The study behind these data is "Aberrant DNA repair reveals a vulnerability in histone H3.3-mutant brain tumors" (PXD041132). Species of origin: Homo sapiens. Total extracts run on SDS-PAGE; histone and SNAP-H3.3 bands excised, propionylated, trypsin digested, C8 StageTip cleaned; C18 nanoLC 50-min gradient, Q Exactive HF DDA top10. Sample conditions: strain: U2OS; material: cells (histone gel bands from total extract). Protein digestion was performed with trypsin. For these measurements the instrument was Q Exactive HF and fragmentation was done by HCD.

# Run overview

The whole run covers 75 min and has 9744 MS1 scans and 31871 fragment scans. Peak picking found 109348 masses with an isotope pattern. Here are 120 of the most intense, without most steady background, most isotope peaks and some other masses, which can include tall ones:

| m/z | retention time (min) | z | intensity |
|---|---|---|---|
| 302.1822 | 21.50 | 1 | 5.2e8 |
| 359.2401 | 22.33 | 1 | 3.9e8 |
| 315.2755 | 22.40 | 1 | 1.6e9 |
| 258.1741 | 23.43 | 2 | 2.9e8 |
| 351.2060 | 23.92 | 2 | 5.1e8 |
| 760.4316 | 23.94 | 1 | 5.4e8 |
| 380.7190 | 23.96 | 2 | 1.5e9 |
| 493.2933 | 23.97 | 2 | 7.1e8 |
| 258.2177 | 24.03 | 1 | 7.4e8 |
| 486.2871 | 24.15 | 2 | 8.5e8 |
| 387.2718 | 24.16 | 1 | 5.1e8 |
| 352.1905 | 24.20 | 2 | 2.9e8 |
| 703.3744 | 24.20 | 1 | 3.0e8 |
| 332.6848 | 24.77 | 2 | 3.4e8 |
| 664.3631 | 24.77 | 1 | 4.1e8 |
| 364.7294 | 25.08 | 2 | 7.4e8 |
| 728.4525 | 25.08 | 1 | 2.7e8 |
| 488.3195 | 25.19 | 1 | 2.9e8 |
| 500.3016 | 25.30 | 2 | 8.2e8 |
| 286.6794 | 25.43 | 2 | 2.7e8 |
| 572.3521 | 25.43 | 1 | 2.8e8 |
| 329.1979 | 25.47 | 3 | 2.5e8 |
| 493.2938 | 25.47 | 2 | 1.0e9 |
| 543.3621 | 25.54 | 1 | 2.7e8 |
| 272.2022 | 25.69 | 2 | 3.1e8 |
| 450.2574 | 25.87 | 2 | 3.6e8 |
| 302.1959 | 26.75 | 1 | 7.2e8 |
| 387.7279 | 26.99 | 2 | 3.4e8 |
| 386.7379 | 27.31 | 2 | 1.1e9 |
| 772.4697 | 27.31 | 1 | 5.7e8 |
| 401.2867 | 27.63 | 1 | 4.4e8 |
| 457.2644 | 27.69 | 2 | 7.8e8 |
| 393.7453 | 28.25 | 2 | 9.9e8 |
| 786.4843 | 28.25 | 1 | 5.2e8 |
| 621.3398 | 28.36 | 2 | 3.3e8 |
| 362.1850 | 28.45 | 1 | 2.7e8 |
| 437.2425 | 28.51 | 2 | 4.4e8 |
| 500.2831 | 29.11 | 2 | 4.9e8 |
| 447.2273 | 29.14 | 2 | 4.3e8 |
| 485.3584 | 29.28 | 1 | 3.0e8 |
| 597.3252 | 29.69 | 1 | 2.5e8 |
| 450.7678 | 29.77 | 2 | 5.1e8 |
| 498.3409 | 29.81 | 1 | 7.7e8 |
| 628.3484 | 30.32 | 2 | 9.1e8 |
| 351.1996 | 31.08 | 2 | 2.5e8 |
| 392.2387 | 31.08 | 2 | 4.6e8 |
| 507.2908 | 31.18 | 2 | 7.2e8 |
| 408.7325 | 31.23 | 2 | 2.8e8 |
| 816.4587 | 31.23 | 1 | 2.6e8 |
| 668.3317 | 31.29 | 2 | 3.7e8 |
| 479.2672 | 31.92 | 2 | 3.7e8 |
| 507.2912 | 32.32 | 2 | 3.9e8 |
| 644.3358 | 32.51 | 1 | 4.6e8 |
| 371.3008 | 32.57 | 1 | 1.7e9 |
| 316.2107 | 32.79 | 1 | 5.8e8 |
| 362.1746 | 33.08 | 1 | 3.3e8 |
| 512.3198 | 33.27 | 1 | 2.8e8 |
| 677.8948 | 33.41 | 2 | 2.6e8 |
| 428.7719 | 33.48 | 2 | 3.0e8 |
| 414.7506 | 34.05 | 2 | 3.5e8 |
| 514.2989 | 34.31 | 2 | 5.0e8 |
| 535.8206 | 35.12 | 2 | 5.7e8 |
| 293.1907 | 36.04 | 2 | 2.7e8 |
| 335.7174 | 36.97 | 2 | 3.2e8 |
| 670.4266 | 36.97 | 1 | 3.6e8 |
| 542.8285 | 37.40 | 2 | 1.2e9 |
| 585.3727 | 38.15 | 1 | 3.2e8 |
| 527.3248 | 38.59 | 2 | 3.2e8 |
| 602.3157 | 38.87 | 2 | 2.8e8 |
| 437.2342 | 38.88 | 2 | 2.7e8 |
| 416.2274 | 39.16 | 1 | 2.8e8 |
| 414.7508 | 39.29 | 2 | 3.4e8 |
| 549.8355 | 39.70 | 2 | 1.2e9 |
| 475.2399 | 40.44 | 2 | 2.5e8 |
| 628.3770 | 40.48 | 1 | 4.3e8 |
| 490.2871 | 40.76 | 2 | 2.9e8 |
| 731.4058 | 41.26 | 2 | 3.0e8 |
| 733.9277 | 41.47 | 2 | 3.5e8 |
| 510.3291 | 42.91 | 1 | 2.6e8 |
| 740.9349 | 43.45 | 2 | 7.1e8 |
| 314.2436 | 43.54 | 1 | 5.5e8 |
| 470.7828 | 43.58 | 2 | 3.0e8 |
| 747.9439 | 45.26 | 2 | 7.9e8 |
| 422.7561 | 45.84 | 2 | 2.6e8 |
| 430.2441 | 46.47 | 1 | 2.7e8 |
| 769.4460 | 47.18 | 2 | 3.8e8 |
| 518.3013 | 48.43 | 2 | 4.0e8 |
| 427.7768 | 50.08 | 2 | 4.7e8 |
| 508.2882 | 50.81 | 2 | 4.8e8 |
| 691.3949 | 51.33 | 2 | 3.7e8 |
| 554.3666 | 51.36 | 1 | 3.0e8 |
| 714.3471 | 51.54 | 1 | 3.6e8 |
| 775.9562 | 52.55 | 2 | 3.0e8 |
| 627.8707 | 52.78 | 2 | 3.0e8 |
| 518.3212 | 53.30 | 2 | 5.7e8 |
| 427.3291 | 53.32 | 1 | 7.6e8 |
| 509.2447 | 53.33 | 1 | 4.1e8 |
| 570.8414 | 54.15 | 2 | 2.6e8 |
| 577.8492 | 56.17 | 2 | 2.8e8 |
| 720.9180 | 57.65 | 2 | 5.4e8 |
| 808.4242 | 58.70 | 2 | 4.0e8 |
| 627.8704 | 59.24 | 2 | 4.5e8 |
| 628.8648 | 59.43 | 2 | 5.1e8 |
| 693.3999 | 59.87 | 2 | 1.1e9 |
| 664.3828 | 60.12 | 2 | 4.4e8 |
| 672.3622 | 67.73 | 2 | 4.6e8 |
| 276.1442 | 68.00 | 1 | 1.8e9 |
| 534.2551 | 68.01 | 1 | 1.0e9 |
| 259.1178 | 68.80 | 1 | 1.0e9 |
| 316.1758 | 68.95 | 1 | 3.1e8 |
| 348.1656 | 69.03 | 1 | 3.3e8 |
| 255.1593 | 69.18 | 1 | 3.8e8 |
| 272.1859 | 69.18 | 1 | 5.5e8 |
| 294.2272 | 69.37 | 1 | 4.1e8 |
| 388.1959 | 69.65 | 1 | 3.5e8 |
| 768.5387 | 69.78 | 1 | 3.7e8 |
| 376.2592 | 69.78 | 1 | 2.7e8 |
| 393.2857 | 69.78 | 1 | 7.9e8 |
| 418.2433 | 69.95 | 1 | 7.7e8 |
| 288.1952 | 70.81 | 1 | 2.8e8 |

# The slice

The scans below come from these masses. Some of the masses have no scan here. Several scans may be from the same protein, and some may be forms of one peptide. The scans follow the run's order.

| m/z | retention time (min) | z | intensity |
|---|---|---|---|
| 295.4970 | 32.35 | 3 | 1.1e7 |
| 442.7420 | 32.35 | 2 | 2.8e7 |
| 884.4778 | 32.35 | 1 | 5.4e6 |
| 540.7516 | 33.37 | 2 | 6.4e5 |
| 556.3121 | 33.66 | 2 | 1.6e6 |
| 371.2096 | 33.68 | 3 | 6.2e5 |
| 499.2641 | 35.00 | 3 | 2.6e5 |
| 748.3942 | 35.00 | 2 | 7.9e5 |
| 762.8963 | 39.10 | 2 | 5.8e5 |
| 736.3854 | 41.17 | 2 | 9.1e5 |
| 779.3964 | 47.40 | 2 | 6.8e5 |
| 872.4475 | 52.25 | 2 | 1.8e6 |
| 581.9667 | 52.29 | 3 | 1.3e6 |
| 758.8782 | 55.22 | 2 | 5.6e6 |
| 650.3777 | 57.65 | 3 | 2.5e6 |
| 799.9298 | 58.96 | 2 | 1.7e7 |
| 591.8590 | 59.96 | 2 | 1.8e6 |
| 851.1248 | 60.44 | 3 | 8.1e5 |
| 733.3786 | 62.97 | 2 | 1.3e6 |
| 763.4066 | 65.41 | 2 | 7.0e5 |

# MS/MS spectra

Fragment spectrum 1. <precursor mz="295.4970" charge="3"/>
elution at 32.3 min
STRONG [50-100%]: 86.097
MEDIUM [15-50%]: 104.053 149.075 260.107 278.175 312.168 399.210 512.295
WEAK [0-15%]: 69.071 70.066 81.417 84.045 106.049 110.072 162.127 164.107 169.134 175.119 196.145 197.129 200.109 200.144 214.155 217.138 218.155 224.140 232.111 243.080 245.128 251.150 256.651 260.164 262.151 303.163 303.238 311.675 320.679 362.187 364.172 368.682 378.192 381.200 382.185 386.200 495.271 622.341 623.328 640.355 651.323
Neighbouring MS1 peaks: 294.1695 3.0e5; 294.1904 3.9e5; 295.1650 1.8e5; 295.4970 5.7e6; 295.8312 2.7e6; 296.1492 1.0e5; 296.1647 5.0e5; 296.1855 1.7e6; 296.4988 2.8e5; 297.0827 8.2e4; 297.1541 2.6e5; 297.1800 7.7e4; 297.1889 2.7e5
Leading candidate: IMQIHSR, probability 0.99
Source protein: 26S proteasome regulatory subunit 6A (PSMC3, P17980)
Assigned peaks:
y1	175.119
y2	262.151
y3	399.210
y3++	200.109
y4	512.295
y4++	256.651
y5	640.355
y5++	320.679
y6++	386.200
b5	623.328
b5++	312.168
y3-H2O	381.200
y3-NH3	382.185
y4-NH3	495.271
y5-H2O	622.341
y5-H2O++	311.675
b5-H2O++	303.163
a2	217.138
MQ-CO internal	232.111
IH internal	251.150
MQ internal	260.107
immonium Q-NH3	84.045
immonium L/I	86.097
immonium M	104.053
immonium H	110.072

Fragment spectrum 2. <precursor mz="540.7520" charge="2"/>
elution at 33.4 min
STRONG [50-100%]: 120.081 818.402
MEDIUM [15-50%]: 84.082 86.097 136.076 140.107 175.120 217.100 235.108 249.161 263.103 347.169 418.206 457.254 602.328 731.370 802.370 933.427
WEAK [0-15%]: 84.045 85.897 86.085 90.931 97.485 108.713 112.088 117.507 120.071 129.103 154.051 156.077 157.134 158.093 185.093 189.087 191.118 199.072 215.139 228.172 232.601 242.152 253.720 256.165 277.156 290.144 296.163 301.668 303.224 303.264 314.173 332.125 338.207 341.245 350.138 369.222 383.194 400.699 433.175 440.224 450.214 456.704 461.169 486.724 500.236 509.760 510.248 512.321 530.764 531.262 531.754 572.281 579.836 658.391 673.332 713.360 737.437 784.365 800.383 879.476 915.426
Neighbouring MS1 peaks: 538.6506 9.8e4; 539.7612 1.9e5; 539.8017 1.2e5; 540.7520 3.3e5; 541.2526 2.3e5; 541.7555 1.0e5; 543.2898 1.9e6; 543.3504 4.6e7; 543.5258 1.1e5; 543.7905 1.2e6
Leading candidate: FDSEK[Propionyl]AGDR, probability 0.90
Source protein: 26S proteasome regulatory subunit 6A (PSMC3, P17980)
Assigned peaks:
y1	175.120
y2	290.144
y3	347.169
y4	418.206
y5	602.328
y5++	301.668
y6	731.370
y7	818.402
y8	933.427
b2	263.103
b3	350.138
y1-NH3	158.093
y6-H2O	713.360
y7-H2O++	400.699
y8-H2O	915.426
b3-H2O	332.125
b4-H2O	461.169
a2	235.108
K[Propionyl]A-CO internal	228.172
K[Propionyl]A internal	256.165
EK[Propionyl]-H2O internal	296.163
EK[Propionyl] internal	314.173
immonium E-H2O	84.045
immonium R-NH3	112.088
immonium F	120.081

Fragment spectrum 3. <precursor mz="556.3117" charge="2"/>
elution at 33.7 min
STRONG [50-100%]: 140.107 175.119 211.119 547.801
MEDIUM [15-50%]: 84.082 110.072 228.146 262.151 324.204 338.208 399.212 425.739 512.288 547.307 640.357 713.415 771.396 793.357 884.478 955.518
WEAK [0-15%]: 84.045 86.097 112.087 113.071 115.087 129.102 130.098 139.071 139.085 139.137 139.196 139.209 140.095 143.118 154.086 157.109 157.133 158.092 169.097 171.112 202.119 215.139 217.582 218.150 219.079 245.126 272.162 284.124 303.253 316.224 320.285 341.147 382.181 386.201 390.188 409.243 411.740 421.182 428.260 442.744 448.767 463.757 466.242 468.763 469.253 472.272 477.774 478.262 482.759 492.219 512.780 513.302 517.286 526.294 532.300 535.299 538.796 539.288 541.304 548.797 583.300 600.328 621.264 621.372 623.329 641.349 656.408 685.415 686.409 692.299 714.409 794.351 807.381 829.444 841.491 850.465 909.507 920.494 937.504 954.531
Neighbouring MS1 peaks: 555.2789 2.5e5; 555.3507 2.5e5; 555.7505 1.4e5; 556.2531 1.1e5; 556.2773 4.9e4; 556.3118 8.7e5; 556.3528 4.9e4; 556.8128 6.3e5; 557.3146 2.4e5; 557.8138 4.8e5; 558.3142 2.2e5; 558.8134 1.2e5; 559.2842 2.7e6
Relative to scan 1, this peptide measures about 227.14 Da heavier. Shared peaks include that scan's y1, y2, y3, y4, y5 and y6++. Moved by the same mass, divided by the ion's charge: scan 1's b5 to 850.465 (b7 here), b5++ to 425.739 (b7++ here).
Leading candidate: ARIMQIHSR, probability 0.99
Source protein: 26S proteasome regulatory subunit 6A (PSMC3, P17980)
Assigned peaks:
y1	175.119
y2	262.151
y3	399.212
y4	512.288
y5	640.357
y6	771.396
y6++	386.201
y7	884.478
y7++	442.744
b2	228.146
b4	472.272
b5	600.328
b6	713.415
b7	850.465
b7++	425.739
b8	937.504
b8++	469.253
y1-H2O	157.109
y1-NH3	158.092
y2-NH3	245.126
y3-NH3	382.181
y5-NH3	623.329
b2-NH3	211.119
b3-NH3	324.204
b5-NH3	583.300
a6	685.415
a8	909.507
prec-H2O++	547.307
prec-NH3++	547.801
QIHS internal	466.242
immonium Q-NH3	84.045
immonium L/I	86.097
immonium H	110.072
immonium R-NH3	112.087

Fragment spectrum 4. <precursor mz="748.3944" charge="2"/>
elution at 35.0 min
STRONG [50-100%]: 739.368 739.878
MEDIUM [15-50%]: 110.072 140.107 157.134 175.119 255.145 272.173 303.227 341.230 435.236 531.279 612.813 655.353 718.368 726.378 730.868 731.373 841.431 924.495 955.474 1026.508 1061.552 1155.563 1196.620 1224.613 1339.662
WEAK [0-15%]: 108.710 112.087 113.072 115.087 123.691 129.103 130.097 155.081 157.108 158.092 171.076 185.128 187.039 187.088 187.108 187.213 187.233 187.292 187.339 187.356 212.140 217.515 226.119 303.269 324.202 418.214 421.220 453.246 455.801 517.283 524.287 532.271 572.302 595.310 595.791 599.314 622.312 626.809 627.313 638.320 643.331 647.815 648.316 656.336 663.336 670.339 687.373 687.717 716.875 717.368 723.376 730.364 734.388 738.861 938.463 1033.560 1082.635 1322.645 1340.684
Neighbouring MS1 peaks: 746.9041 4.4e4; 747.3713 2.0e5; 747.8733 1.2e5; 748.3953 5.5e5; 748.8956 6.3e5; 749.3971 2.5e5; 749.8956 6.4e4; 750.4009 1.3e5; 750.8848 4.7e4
Leading candidate: ALREANPTAHYPR, probability 0.99
Source protein: Necdin (NDN, Q99608)
Assigned peaks:
y1	175.119
y2	272.173
y3	435.236
y5	643.331
y7	841.431
y7++	421.220
y8	955.474
y9	1026.508
y10	1155.563
y11++	656.336
b2	185.128
b3	341.230
b6	655.353
b9	924.495
b10	1061.552
b10++	531.279
b11	1224.613
b11++	612.813
y1-H2O	157.108
y1-NH3	158.092
y2-NH3	255.145
y3-NH3	418.214
y11-NH3++	647.815
b3-NH3	324.202
b4-NH3	453.246
b5-NH3	524.287
b6-NH3	638.320
b7-H2O	734.388
a2	157.134
a10	1033.560
a11	1196.620
prec-NH3++	739.878
immonium H	110.072
immonium R-NH3	112.087
y11-NH3++ iso1	648.316

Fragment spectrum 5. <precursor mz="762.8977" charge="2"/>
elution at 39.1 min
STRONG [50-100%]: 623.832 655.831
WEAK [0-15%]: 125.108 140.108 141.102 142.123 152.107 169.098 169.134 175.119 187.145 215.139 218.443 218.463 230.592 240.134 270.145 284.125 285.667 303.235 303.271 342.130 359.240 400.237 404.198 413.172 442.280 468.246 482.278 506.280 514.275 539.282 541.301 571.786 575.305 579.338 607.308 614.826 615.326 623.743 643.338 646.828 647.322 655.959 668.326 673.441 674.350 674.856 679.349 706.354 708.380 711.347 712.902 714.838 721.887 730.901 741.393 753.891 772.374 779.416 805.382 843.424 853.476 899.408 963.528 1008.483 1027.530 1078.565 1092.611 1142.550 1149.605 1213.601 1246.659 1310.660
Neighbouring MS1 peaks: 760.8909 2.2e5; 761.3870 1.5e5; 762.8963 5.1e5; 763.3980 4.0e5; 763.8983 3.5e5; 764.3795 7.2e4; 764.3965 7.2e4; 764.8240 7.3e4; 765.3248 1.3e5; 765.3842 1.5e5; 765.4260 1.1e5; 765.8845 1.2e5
Leading candidate: LTPADK[Propionyl]AEHM[Oxidation]K[Propionyl]R, probability 0.90
Source protein: Lipid droplet-regulating VLDL assembly factor AUP1 (AUP1, Q9Y679)
Assigned peaks:
y1	175.119
y2	359.240
y3	506.280
y4	643.338
y5	772.374
y6	843.424
y7	1027.530
y7++	514.275
y8	1142.550
y8++	571.786
y9	1213.601
y9++	607.308
y10	1310.660
y10++	655.831
y11++	706.354
b2	215.139
y3-CH4SO	442.280
y4-CH4SO	579.338
y5-CH4SO	708.380
y6-CH4SO	779.416
y8-CH4SO	1078.565
y9-CH4SO	1149.605
y9-CH4SO++	575.305
y10-CH4SO	1246.659
y10-CH4SO++	623.832
y10-H2O++	646.828
y10-NH3++	647.322
a2	187.145
prec-CH4SO++	730.901
prec-H2O++	753.891
PA-CO internal	141.102
PA internal	169.098
TPA internal	270.145
PAD internal	284.125
PADK[Propionyl] internal	468.246
PADK[Propionyl]A internal	539.282
PADK[Propionyl]AE internal	668.326

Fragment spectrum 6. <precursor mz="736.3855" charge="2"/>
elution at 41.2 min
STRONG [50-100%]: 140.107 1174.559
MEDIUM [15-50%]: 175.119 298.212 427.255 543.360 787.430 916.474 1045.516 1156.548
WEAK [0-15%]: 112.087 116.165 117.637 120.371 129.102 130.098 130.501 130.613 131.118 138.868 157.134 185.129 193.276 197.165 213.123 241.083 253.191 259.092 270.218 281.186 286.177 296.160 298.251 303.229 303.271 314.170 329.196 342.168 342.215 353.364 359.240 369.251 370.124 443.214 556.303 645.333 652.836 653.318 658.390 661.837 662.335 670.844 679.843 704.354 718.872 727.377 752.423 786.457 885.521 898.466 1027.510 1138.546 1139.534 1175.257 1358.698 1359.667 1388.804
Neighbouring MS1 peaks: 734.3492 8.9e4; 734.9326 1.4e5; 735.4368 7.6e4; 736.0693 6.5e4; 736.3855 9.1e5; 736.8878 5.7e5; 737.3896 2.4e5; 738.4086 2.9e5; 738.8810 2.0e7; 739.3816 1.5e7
Leading candidate: K[Propionyl]LEEEEAEVK[Propionyl]R, probability 0.90
Source protein: Bromodomain-containing protein 8 (BRD8, Q9H0E9)
Assigned peaks:
y1	175.119
y2	359.240
y5	658.390
y6	787.430
y7	916.474
y8	1045.516
y9	1174.559
b2	298.212
b3	427.255
b4	556.303
b7++	443.214
y2-NH3	342.215
y7-H2O	898.466
y8-H2O	1027.510
y9-H2O	1156.548
b2-NH3	281.186
a1	157.134
a2	270.218
prec-H2O++	727.377
EE-H2O internal	241.083
EE internal	259.092
immonium R-NH3	112.087

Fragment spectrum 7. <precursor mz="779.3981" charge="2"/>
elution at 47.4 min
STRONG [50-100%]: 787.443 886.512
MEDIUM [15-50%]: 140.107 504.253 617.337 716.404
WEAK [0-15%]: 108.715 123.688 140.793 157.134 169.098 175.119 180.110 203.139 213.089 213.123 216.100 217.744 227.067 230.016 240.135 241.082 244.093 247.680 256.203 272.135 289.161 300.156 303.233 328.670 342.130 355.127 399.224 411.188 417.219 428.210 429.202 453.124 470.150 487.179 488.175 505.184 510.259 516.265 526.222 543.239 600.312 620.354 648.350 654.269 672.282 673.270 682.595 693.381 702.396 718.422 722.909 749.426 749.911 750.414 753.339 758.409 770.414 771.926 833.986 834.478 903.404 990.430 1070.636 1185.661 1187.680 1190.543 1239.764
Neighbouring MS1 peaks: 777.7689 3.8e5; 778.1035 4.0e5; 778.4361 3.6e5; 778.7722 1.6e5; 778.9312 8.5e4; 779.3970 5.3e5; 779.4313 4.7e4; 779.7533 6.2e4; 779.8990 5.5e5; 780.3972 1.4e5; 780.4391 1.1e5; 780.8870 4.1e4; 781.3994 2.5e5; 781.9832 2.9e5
Leading candidate: EDQDK[Propionyl]VAVLSQNR, probability 0.90
Source protein: Acetyl-CoA acetyltransferase, cytosolic (ACAT2, Q9BWD1)
Assigned peaks:
y1	175.119
y2	289.161
y3	417.219
y4	504.253
y5	617.337
y6	716.404
y7	787.443
y8	886.512
y9	1070.636
y10	1185.661
b5	672.282
y2-NH3	272.135
y5-NH3	600.312
y7-NH3	770.414
b2-H2O	227.067
b3-H2O	355.127
b4-H2O	470.150
b5-H2O	654.269
b6-H2O	753.339
SQ internal	216.100
DQ internal	244.093
DK[Propionyl] internal	300.156
DK[Propionyl]V internal	399.224
DQDK[Propionyl] internal	543.239

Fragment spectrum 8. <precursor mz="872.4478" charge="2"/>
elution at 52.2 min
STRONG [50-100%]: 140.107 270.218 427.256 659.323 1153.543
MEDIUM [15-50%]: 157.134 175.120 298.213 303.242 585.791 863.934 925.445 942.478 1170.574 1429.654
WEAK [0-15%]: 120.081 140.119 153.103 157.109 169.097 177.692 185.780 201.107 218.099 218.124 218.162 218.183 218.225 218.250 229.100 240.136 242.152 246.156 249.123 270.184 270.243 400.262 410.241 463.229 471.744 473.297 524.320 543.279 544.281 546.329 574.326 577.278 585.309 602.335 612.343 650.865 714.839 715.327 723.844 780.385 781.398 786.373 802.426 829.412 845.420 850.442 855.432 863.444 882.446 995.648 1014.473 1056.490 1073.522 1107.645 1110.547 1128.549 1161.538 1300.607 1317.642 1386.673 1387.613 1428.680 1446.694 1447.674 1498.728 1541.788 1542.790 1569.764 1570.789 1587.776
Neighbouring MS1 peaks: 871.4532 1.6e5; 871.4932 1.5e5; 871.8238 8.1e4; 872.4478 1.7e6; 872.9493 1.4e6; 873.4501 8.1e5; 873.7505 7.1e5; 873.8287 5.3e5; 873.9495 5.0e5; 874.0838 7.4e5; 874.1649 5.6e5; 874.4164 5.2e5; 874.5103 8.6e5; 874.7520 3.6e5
Leading candidate: K[Propionyl]IEFPMPNEEARAR, probability 0.90
Source protein: 26S proteasome regulatory subunit 6A (PSMC3, P17980)
Assigned peaks:
y1	175.120
y2	246.156
y4	473.297
y5	602.335
y7	845.420
y8	942.478
y8++	471.744
y9	1073.522
y10	1170.574
y10++	585.791
y11	1317.642
y11++	659.323
y12	1446.694
y12++	723.844
y13++	780.385
b2	298.213
b3	427.256
b4	574.326
b6	802.426
b12	1498.728
b13	1569.764
y1-H2O	157.109
y5-NH3	585.309
y8-NH3	925.445
y8-NH3++	463.229
y9-NH3	1056.490
y10-NH3	1153.543
y10-NH3++	577.278
y11-NH3	1300.607
y12-H2O	1428.680
y12-NH3	1429.654
y12-H2O++	714.839
y12-NH3++	715.327
b7-NH3	882.446
a1	157.134
a2	270.218
a4	546.329
a13	1541.788
prec-H2O++	863.444
prec-NH3++	863.934
PM-CO internal	201.107
PM internal	229.100
immonium F	120.081

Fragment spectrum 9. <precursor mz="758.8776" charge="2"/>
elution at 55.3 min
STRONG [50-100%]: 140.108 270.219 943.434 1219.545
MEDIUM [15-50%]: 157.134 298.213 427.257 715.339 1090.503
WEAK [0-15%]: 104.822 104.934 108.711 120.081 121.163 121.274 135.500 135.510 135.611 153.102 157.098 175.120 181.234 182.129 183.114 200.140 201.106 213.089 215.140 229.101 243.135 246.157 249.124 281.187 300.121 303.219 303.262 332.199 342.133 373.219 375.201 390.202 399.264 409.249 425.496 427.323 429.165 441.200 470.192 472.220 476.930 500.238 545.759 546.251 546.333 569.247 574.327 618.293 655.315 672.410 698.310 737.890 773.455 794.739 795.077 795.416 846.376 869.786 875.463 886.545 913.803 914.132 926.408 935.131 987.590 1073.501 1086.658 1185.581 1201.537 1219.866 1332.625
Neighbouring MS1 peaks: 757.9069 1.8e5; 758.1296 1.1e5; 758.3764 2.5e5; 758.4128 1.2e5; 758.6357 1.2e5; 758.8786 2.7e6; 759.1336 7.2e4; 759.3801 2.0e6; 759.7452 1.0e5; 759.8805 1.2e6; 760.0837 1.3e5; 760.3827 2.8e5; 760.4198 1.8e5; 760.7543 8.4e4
Compared with scan 8, the neutral mass is about 227.14 Da lighter. Recurring here: scan 8's b2, b3, b4, y1 and y2. Moved by the same mass, divided by the ion's charge: scan 8's y5 to 375.201 (y3 here), y8 to 715.339 (y6 here), y9 to 846.376 (y7 here), y10 to 943.434 (y8 here), y10++ to 472.220 (y8++ here).
Leading candidate: K[Propionyl]IEFPMPNEEAR, probability 0.90
Source protein: 26S proteasome regulatory subunit 6A (PSMC3, P17980)
Assigned peaks:
y1	175.120
y2	246.157
y3	375.201
y6	715.339
y7	846.376
y8	943.434
y8++	472.220
y9	1090.503
y9++	545.759
y10	1219.545
y11	1332.625
b2	298.213
b3	427.257
b4	574.327
y6-NH3	698.310
y8-NH3	926.408
y10-H2O	1201.537
b2-NH3	281.187
b3-H2O	409.249
a1	157.134
a2	270.219
a3	399.264
a4	546.333
PM-CO internal	201.106
IE-CO internal	215.140
PM internal	229.101
IE internal	243.135
IEF internal	390.202
PNEE internal	470.192
immonium F	120.081

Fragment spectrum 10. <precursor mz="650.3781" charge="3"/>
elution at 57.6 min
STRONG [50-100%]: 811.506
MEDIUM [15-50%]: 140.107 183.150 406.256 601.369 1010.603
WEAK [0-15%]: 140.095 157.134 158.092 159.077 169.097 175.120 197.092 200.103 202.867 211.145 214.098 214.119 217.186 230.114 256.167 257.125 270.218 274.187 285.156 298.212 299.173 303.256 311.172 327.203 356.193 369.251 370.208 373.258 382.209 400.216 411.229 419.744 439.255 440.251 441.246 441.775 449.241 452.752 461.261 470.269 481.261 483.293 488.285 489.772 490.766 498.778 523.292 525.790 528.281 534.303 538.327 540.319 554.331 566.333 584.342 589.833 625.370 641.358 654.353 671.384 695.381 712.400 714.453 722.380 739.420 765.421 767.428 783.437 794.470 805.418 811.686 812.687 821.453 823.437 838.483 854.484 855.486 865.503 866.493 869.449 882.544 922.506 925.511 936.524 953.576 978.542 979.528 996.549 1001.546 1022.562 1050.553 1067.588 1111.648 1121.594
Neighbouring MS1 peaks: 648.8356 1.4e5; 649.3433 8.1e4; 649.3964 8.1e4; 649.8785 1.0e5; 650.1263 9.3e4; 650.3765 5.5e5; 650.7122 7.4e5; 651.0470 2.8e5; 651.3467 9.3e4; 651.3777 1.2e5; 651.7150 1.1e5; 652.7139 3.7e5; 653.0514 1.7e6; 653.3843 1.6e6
Leading candidate: VNAAK[Propionyl]NK[Propionyl]TGAAPIIDVVR, probability 0.90
Source protein: Large ribosomal subunit protein uL15 (RPL27A, P46776)
Assigned peaks:
y1	175.120
y2	274.187
y3	373.258
y4	488.285
y5	601.369
y6	714.453
y7	811.506
y7++	406.256
y8	882.544
y8++	441.775
y9	953.576
y10	1010.603
y11	1111.648
b2	214.119
b3	285.156
b4	356.193
b5	540.319
b6	654.353
b7	838.483
b7++	419.744
b8++	470.269
b9	996.549
b9++	498.778
b10	1067.588
b10++	534.303
y1-NH3	158.092
y5-NH3	584.342
b2-NH3	197.092
b5-NH3	523.292
b7-NH3	821.453
b7-NH3++	411.229
b8-NH3	922.506
b8-H2O++	461.261
b9-H2O	978.542
b9-NH3	979.528
b9-H2O++	489.772
b10-NH3	1050.553
b10-NH3++	525.790
b11-NH3	1121.594
TG internal	159.077
AP internal	169.097
PI-CO internal	183.150
GAA internal	200.103
PI internal	211.145
TGA internal	230.114
AK[Propionyl] internal	256.167
NAA internal	257.125
K[Propionyl]N internal	299.173
AAK[Propionyl] internal	327.203
AK[Propionyl]N internal	370.208
PIID internal	439.255
NAAK[Propionyl] internal	441.246
K[Propionyl]NK[Propionyl] internal	483.293
PIIDV internal	538.327
AK[Propionyl]NK[Propionyl] internal	554.331

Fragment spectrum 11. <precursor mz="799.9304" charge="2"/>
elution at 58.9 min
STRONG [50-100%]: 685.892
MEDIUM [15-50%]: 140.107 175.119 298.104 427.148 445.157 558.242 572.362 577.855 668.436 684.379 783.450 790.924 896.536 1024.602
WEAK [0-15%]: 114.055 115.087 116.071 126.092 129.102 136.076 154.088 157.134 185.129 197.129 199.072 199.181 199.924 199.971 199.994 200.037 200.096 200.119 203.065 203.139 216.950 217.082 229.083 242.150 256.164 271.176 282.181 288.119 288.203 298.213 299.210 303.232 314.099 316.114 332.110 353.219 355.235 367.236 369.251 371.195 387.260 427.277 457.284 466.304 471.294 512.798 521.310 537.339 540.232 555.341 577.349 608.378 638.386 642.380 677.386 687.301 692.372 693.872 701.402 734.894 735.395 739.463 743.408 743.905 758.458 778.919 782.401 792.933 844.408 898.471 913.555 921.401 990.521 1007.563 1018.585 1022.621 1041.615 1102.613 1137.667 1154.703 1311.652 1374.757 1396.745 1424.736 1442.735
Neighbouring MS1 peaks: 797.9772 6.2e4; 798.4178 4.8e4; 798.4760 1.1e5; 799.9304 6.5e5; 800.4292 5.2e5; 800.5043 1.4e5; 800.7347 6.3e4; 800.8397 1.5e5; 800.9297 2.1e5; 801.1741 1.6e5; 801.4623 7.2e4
Leading candidate: [Acetyl]-ADSELQLVEQRIR, probability 0.99
Source protein: Adenine phosphoribosyltransferase (APRT, P07741)
Assigned peaks:
y1	175.119
y2	288.203
y4	572.362
y5	701.402
y7	913.555
y7++	457.284
y8	1041.615
y8++	521.310
y9	1154.703
y9++	577.855
y10++	642.380
y11++	685.892
y12++	743.408
b1	114.055
b2	229.083
b3	316.114
b4	445.157
b5	558.242
b11	1311.652
b12	1424.736
y2-NH3	271.176
y3-NH3	427.277
y4-NH3	555.341
y5-NH3	684.379
y6-NH3	783.450
y7-NH3	896.536
y8-NH3	1024.602
y8-NH3++	512.798
y9-NH3	1137.667
y11-NH3++	677.386
y12-NH3++	734.894
b3-H2O	298.104
b4-H2O	427.148
b5-H2O	540.232
a3	288.119
a12	1396.745
prec-H2O++	790.924
SE-H2O internal	199.072
DS internal	203.065
SE internal	217.082
LQ internal	242.150
DSE-H2O internal	314.099
DSE internal	332.110
LQL internal	355.235
ELQ internal	371.195
y12-NH3++ iso1	735.395
y12++ iso1	743.905

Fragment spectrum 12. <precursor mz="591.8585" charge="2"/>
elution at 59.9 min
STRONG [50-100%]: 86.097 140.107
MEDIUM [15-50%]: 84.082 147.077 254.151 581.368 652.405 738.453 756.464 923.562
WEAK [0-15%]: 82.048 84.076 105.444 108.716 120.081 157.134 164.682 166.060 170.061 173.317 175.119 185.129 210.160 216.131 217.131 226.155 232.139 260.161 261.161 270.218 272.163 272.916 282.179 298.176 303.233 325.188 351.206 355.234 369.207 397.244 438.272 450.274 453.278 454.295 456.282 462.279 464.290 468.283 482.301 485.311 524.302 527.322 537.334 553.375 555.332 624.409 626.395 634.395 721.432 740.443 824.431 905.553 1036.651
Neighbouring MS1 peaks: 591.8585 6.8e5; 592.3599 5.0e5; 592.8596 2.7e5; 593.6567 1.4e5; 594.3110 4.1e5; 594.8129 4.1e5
Leading candidate: [Propionyl]-KPSLVASK[Propionyl]LAG, probability 0.60; or K[Propionyl]PSLVASK[Propionyl]LAG, probability 0.30
The site of the modification is ambiguous.
Source protein: cAMP-regulated phosphoprotein 19 (ARPP19, P56211)
Assigned peaks (first sequence):
y2	147.077
y3	260.161
b1	185.129
b2	282.179
b3	369.207
b4	482.301
b5	581.368
b6	652.405
b8	923.562
b8++	462.279
b9	1036.651
b3-H2O	351.206
b4-H2O	464.290
b6-H2O	634.395
b7-H2O	721.432
b8-H2O	905.553
b8-H2O++	453.278
a1	157.134
a5	553.375
a6	624.409
SK[Propionyl]-H2O internal	254.151
SK[Propionyl] internal	272.163
PSL internal	298.176
PSLV internal	397.244
ASK[Propionyl]L internal	456.282
PSLVA internal	468.283
immonium K-NH3	84.082
immonium L/I	86.097

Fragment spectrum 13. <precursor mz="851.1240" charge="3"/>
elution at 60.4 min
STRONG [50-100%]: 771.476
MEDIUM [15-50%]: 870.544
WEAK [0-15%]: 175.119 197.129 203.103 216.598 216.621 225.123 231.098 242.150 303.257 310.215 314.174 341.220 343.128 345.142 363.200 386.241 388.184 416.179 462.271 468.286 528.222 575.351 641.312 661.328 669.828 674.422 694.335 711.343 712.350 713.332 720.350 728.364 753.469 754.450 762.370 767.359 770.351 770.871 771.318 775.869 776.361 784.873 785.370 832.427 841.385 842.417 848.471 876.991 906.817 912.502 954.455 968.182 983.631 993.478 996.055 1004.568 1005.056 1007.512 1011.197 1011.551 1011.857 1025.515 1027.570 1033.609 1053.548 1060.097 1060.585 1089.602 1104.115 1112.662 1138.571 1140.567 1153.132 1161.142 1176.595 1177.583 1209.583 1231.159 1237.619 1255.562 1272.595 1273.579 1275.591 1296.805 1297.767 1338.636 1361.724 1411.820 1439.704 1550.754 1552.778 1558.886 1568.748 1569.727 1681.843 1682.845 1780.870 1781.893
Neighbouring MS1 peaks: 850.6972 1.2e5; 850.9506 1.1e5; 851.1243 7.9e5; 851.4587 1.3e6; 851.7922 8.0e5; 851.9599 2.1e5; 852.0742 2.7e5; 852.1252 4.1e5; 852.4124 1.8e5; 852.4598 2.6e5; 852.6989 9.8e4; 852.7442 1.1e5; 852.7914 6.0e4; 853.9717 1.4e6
Leading candidate: TENAQK[Propionyl]AGHFDK[Propionyl]EIVPVLVSTR, probability 0.90
Source protein: Acetyl-CoA acetyltransferase, cytosolic (ACAT2, Q9BWD1)
Assigned peaks:
y1	175.119
y3	363.200
y4	462.271
y5	575.351
y6	674.422
y7	771.476
y7++	386.241
y8	870.544
y9	983.631
y10	1112.662
y11	1296.805
y12	1411.820
y13	1558.886
y14++	848.471
y15++	876.991
y16++	912.502
y17++	1004.568
y19++	1104.115
y20++	1161.142
b2	231.098
b3	345.142
b4	416.179
b6	728.364
b9	993.478
b11	1255.562
b12	1439.704
b12++	720.350
b13	1568.748
b13++	784.873
b14	1681.843
b15	1780.870
y7-H2O	753.469
y7-NH3	754.450
y17-NH3++	996.055
y18-NH3++	1060.097
b6-NH3	711.343
b13-H2O++	775.869
b13-NH3++	776.361
a2	203.103
a4	388.184
VP internal	197.129
IVP internal	310.215
K[Propionyl]E internal	314.174
b13++ iso1	785.370
b14 iso1	1682.845

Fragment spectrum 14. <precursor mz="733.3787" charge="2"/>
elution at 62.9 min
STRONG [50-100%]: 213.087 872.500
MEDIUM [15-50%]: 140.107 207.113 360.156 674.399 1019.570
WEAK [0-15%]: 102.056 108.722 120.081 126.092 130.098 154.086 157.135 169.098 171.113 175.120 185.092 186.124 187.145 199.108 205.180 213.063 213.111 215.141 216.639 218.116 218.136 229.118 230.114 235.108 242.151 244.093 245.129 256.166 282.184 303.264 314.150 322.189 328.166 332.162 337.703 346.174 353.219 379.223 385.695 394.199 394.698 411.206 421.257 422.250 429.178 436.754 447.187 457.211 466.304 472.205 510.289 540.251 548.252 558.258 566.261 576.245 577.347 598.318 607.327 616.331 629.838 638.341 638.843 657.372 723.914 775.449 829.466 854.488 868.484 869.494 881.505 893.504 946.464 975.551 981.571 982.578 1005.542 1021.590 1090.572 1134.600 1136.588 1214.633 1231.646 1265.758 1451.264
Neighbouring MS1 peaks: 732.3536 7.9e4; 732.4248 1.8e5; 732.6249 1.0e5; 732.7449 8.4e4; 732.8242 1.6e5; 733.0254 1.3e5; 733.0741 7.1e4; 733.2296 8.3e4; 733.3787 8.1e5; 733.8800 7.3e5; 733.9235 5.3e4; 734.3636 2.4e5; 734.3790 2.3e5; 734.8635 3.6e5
Leading candidate: SFPDFPTPGVVFR, probability 0.99
Source protein: Adenine phosphoribosyltransferase (APRT, P07741)
Assigned peaks:
y1	175.120
y2	322.189
y3	421.257
y5	577.347
y6	674.399
y6++	337.703
y7	775.449
y8	872.500
y8++	436.754
y9	1019.570
y9++	510.289
y10	1134.600
y11	1231.646
y11++	616.331
b2	235.108
b3	332.162
b4	447.187
y6-NH3	657.372
y7-H2O++	379.223
y8-H2O	854.488
y11-NH3	1214.633
y11-H2O++	607.327
b3-H2O	314.150
b4-H2O	429.178
b5-H2O	576.245
a2	207.113
PT-CO internal	171.113
PD-CO internal	185.092
PT internal	199.108
PD internal	213.087
FP internal	245.129
GVV internal	256.166
FPT-H2O internal	328.166
FPT internal	346.174
PGVV internal	353.219
FPD internal	360.156
PDFP internal	457.211
PDFPT internal	558.258
immonium F	120.081

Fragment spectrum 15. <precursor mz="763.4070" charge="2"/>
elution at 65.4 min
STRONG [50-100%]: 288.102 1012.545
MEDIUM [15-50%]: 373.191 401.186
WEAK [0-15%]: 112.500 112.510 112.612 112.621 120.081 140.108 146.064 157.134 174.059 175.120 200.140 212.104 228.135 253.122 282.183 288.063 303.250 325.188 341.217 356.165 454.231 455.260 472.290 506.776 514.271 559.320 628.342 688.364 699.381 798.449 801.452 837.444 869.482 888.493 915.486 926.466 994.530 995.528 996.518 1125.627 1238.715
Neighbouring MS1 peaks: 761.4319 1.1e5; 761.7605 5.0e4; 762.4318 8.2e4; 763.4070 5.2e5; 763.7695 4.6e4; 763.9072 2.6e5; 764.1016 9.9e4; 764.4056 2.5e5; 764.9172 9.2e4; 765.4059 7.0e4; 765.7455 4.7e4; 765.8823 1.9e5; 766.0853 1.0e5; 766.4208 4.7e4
Leading candidate: [Acetyl]-MNLLPNIESPVTR, probability 0.99
Source protein: 26S proteasome regulatory subunit 6A (PSMC3, P17980)
Assigned peaks:
y1	175.120
y4	472.290
y5	559.320
y6	688.364
y7	801.452
y8	915.486
y9	1012.545
y9++	506.776
y10	1125.627
y11	1238.715
b1	174.059
b2	288.102
b3	401.186
b4	514.271
y4-NH3	455.260
y9-H2O	994.530
a1	146.064
a3	373.191
NL-CO internal	200.140
PN internal	212.104
NL internal	228.135
LPN internal	325.188
NLL internal	341.217
PNIE internal	454.231

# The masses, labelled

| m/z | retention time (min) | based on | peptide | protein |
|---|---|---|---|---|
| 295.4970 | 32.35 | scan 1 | IMQIHSR | PSMC3 |
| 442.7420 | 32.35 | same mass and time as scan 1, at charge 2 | IMQIHSR | PSMC3 |
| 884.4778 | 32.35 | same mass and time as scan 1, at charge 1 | IMQIHSR | PSMC3 |
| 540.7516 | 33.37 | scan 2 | FDSEK[Propionyl]AGDR | PSMC3 |
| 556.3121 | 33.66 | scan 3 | ARIMQIHSR | PSMC3 |
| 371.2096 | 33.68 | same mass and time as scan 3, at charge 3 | ARIMQIHSR | PSMC3 |
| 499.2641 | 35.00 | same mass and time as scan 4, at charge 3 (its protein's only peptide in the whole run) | ALREANPTAHYPR | NDN (rests on one peptide) |
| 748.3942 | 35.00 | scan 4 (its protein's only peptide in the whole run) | ALREANPTAHYPR | NDN (rests on one peptide) |
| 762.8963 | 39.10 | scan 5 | LTPADK[Propionyl]AEHM[Oxidation]K[Propionyl]R | AUP1 |
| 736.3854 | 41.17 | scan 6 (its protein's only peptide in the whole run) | K[Propionyl]LEEEEAEVK[Propionyl]R | BRD8 (rests on one peptide) |
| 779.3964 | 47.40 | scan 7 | EDQDK[Propionyl]VAVLSQNR | ACAT2 |
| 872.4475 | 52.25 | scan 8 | K[Propionyl]IEFPMPNEEARAR | PSMC3 |
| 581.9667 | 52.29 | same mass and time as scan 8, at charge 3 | K[Propionyl]IEFPMPNEEARAR | PSMC3 |
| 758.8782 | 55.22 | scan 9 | K[Propionyl]IEFPMPNEEAR | PSMC3 |
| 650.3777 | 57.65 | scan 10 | VNAAK[Propionyl]NK[Propionyl]TGAAPIIDVVR | RPL27A |
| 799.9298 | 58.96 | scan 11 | [Acetyl]-ADSELQLVEQRIR | APRT |
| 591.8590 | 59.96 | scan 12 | [Propionyl]-KPSLVASK[Propionyl]LAG (site uncertain) | ARPP19 |
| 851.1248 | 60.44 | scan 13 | TENAQK[Propionyl]AGHFDK[Propionyl]EIVPVLVSTR | ACAT2 |
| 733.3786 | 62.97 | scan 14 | SFPDFPTPGVVFR | APRT |
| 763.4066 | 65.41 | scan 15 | [Acetyl]-MNLLPNIESPVTR | PSMC3 |

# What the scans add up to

- Scans 1, 2, 3, 8, 9 and 15: 6 peptides of 26S proteasome regulatory subunit 6A (PSMC3, P17980). These scans cover residues 1-13, 296-304 and 351-371 of its 439 residues.
- Scans 7 and 13: 2 peptides of Acetyl-CoA acetyltransferase, cytosolic (ACAT2, Q9BWD1). These scans cover residues 176-210 of its 397 residues.
- Scans 11 and 14: 2 peptides of Adenine phosphoribosyltransferase (APRT, P07741). These scans cover residues 2-27 of its 180 residues.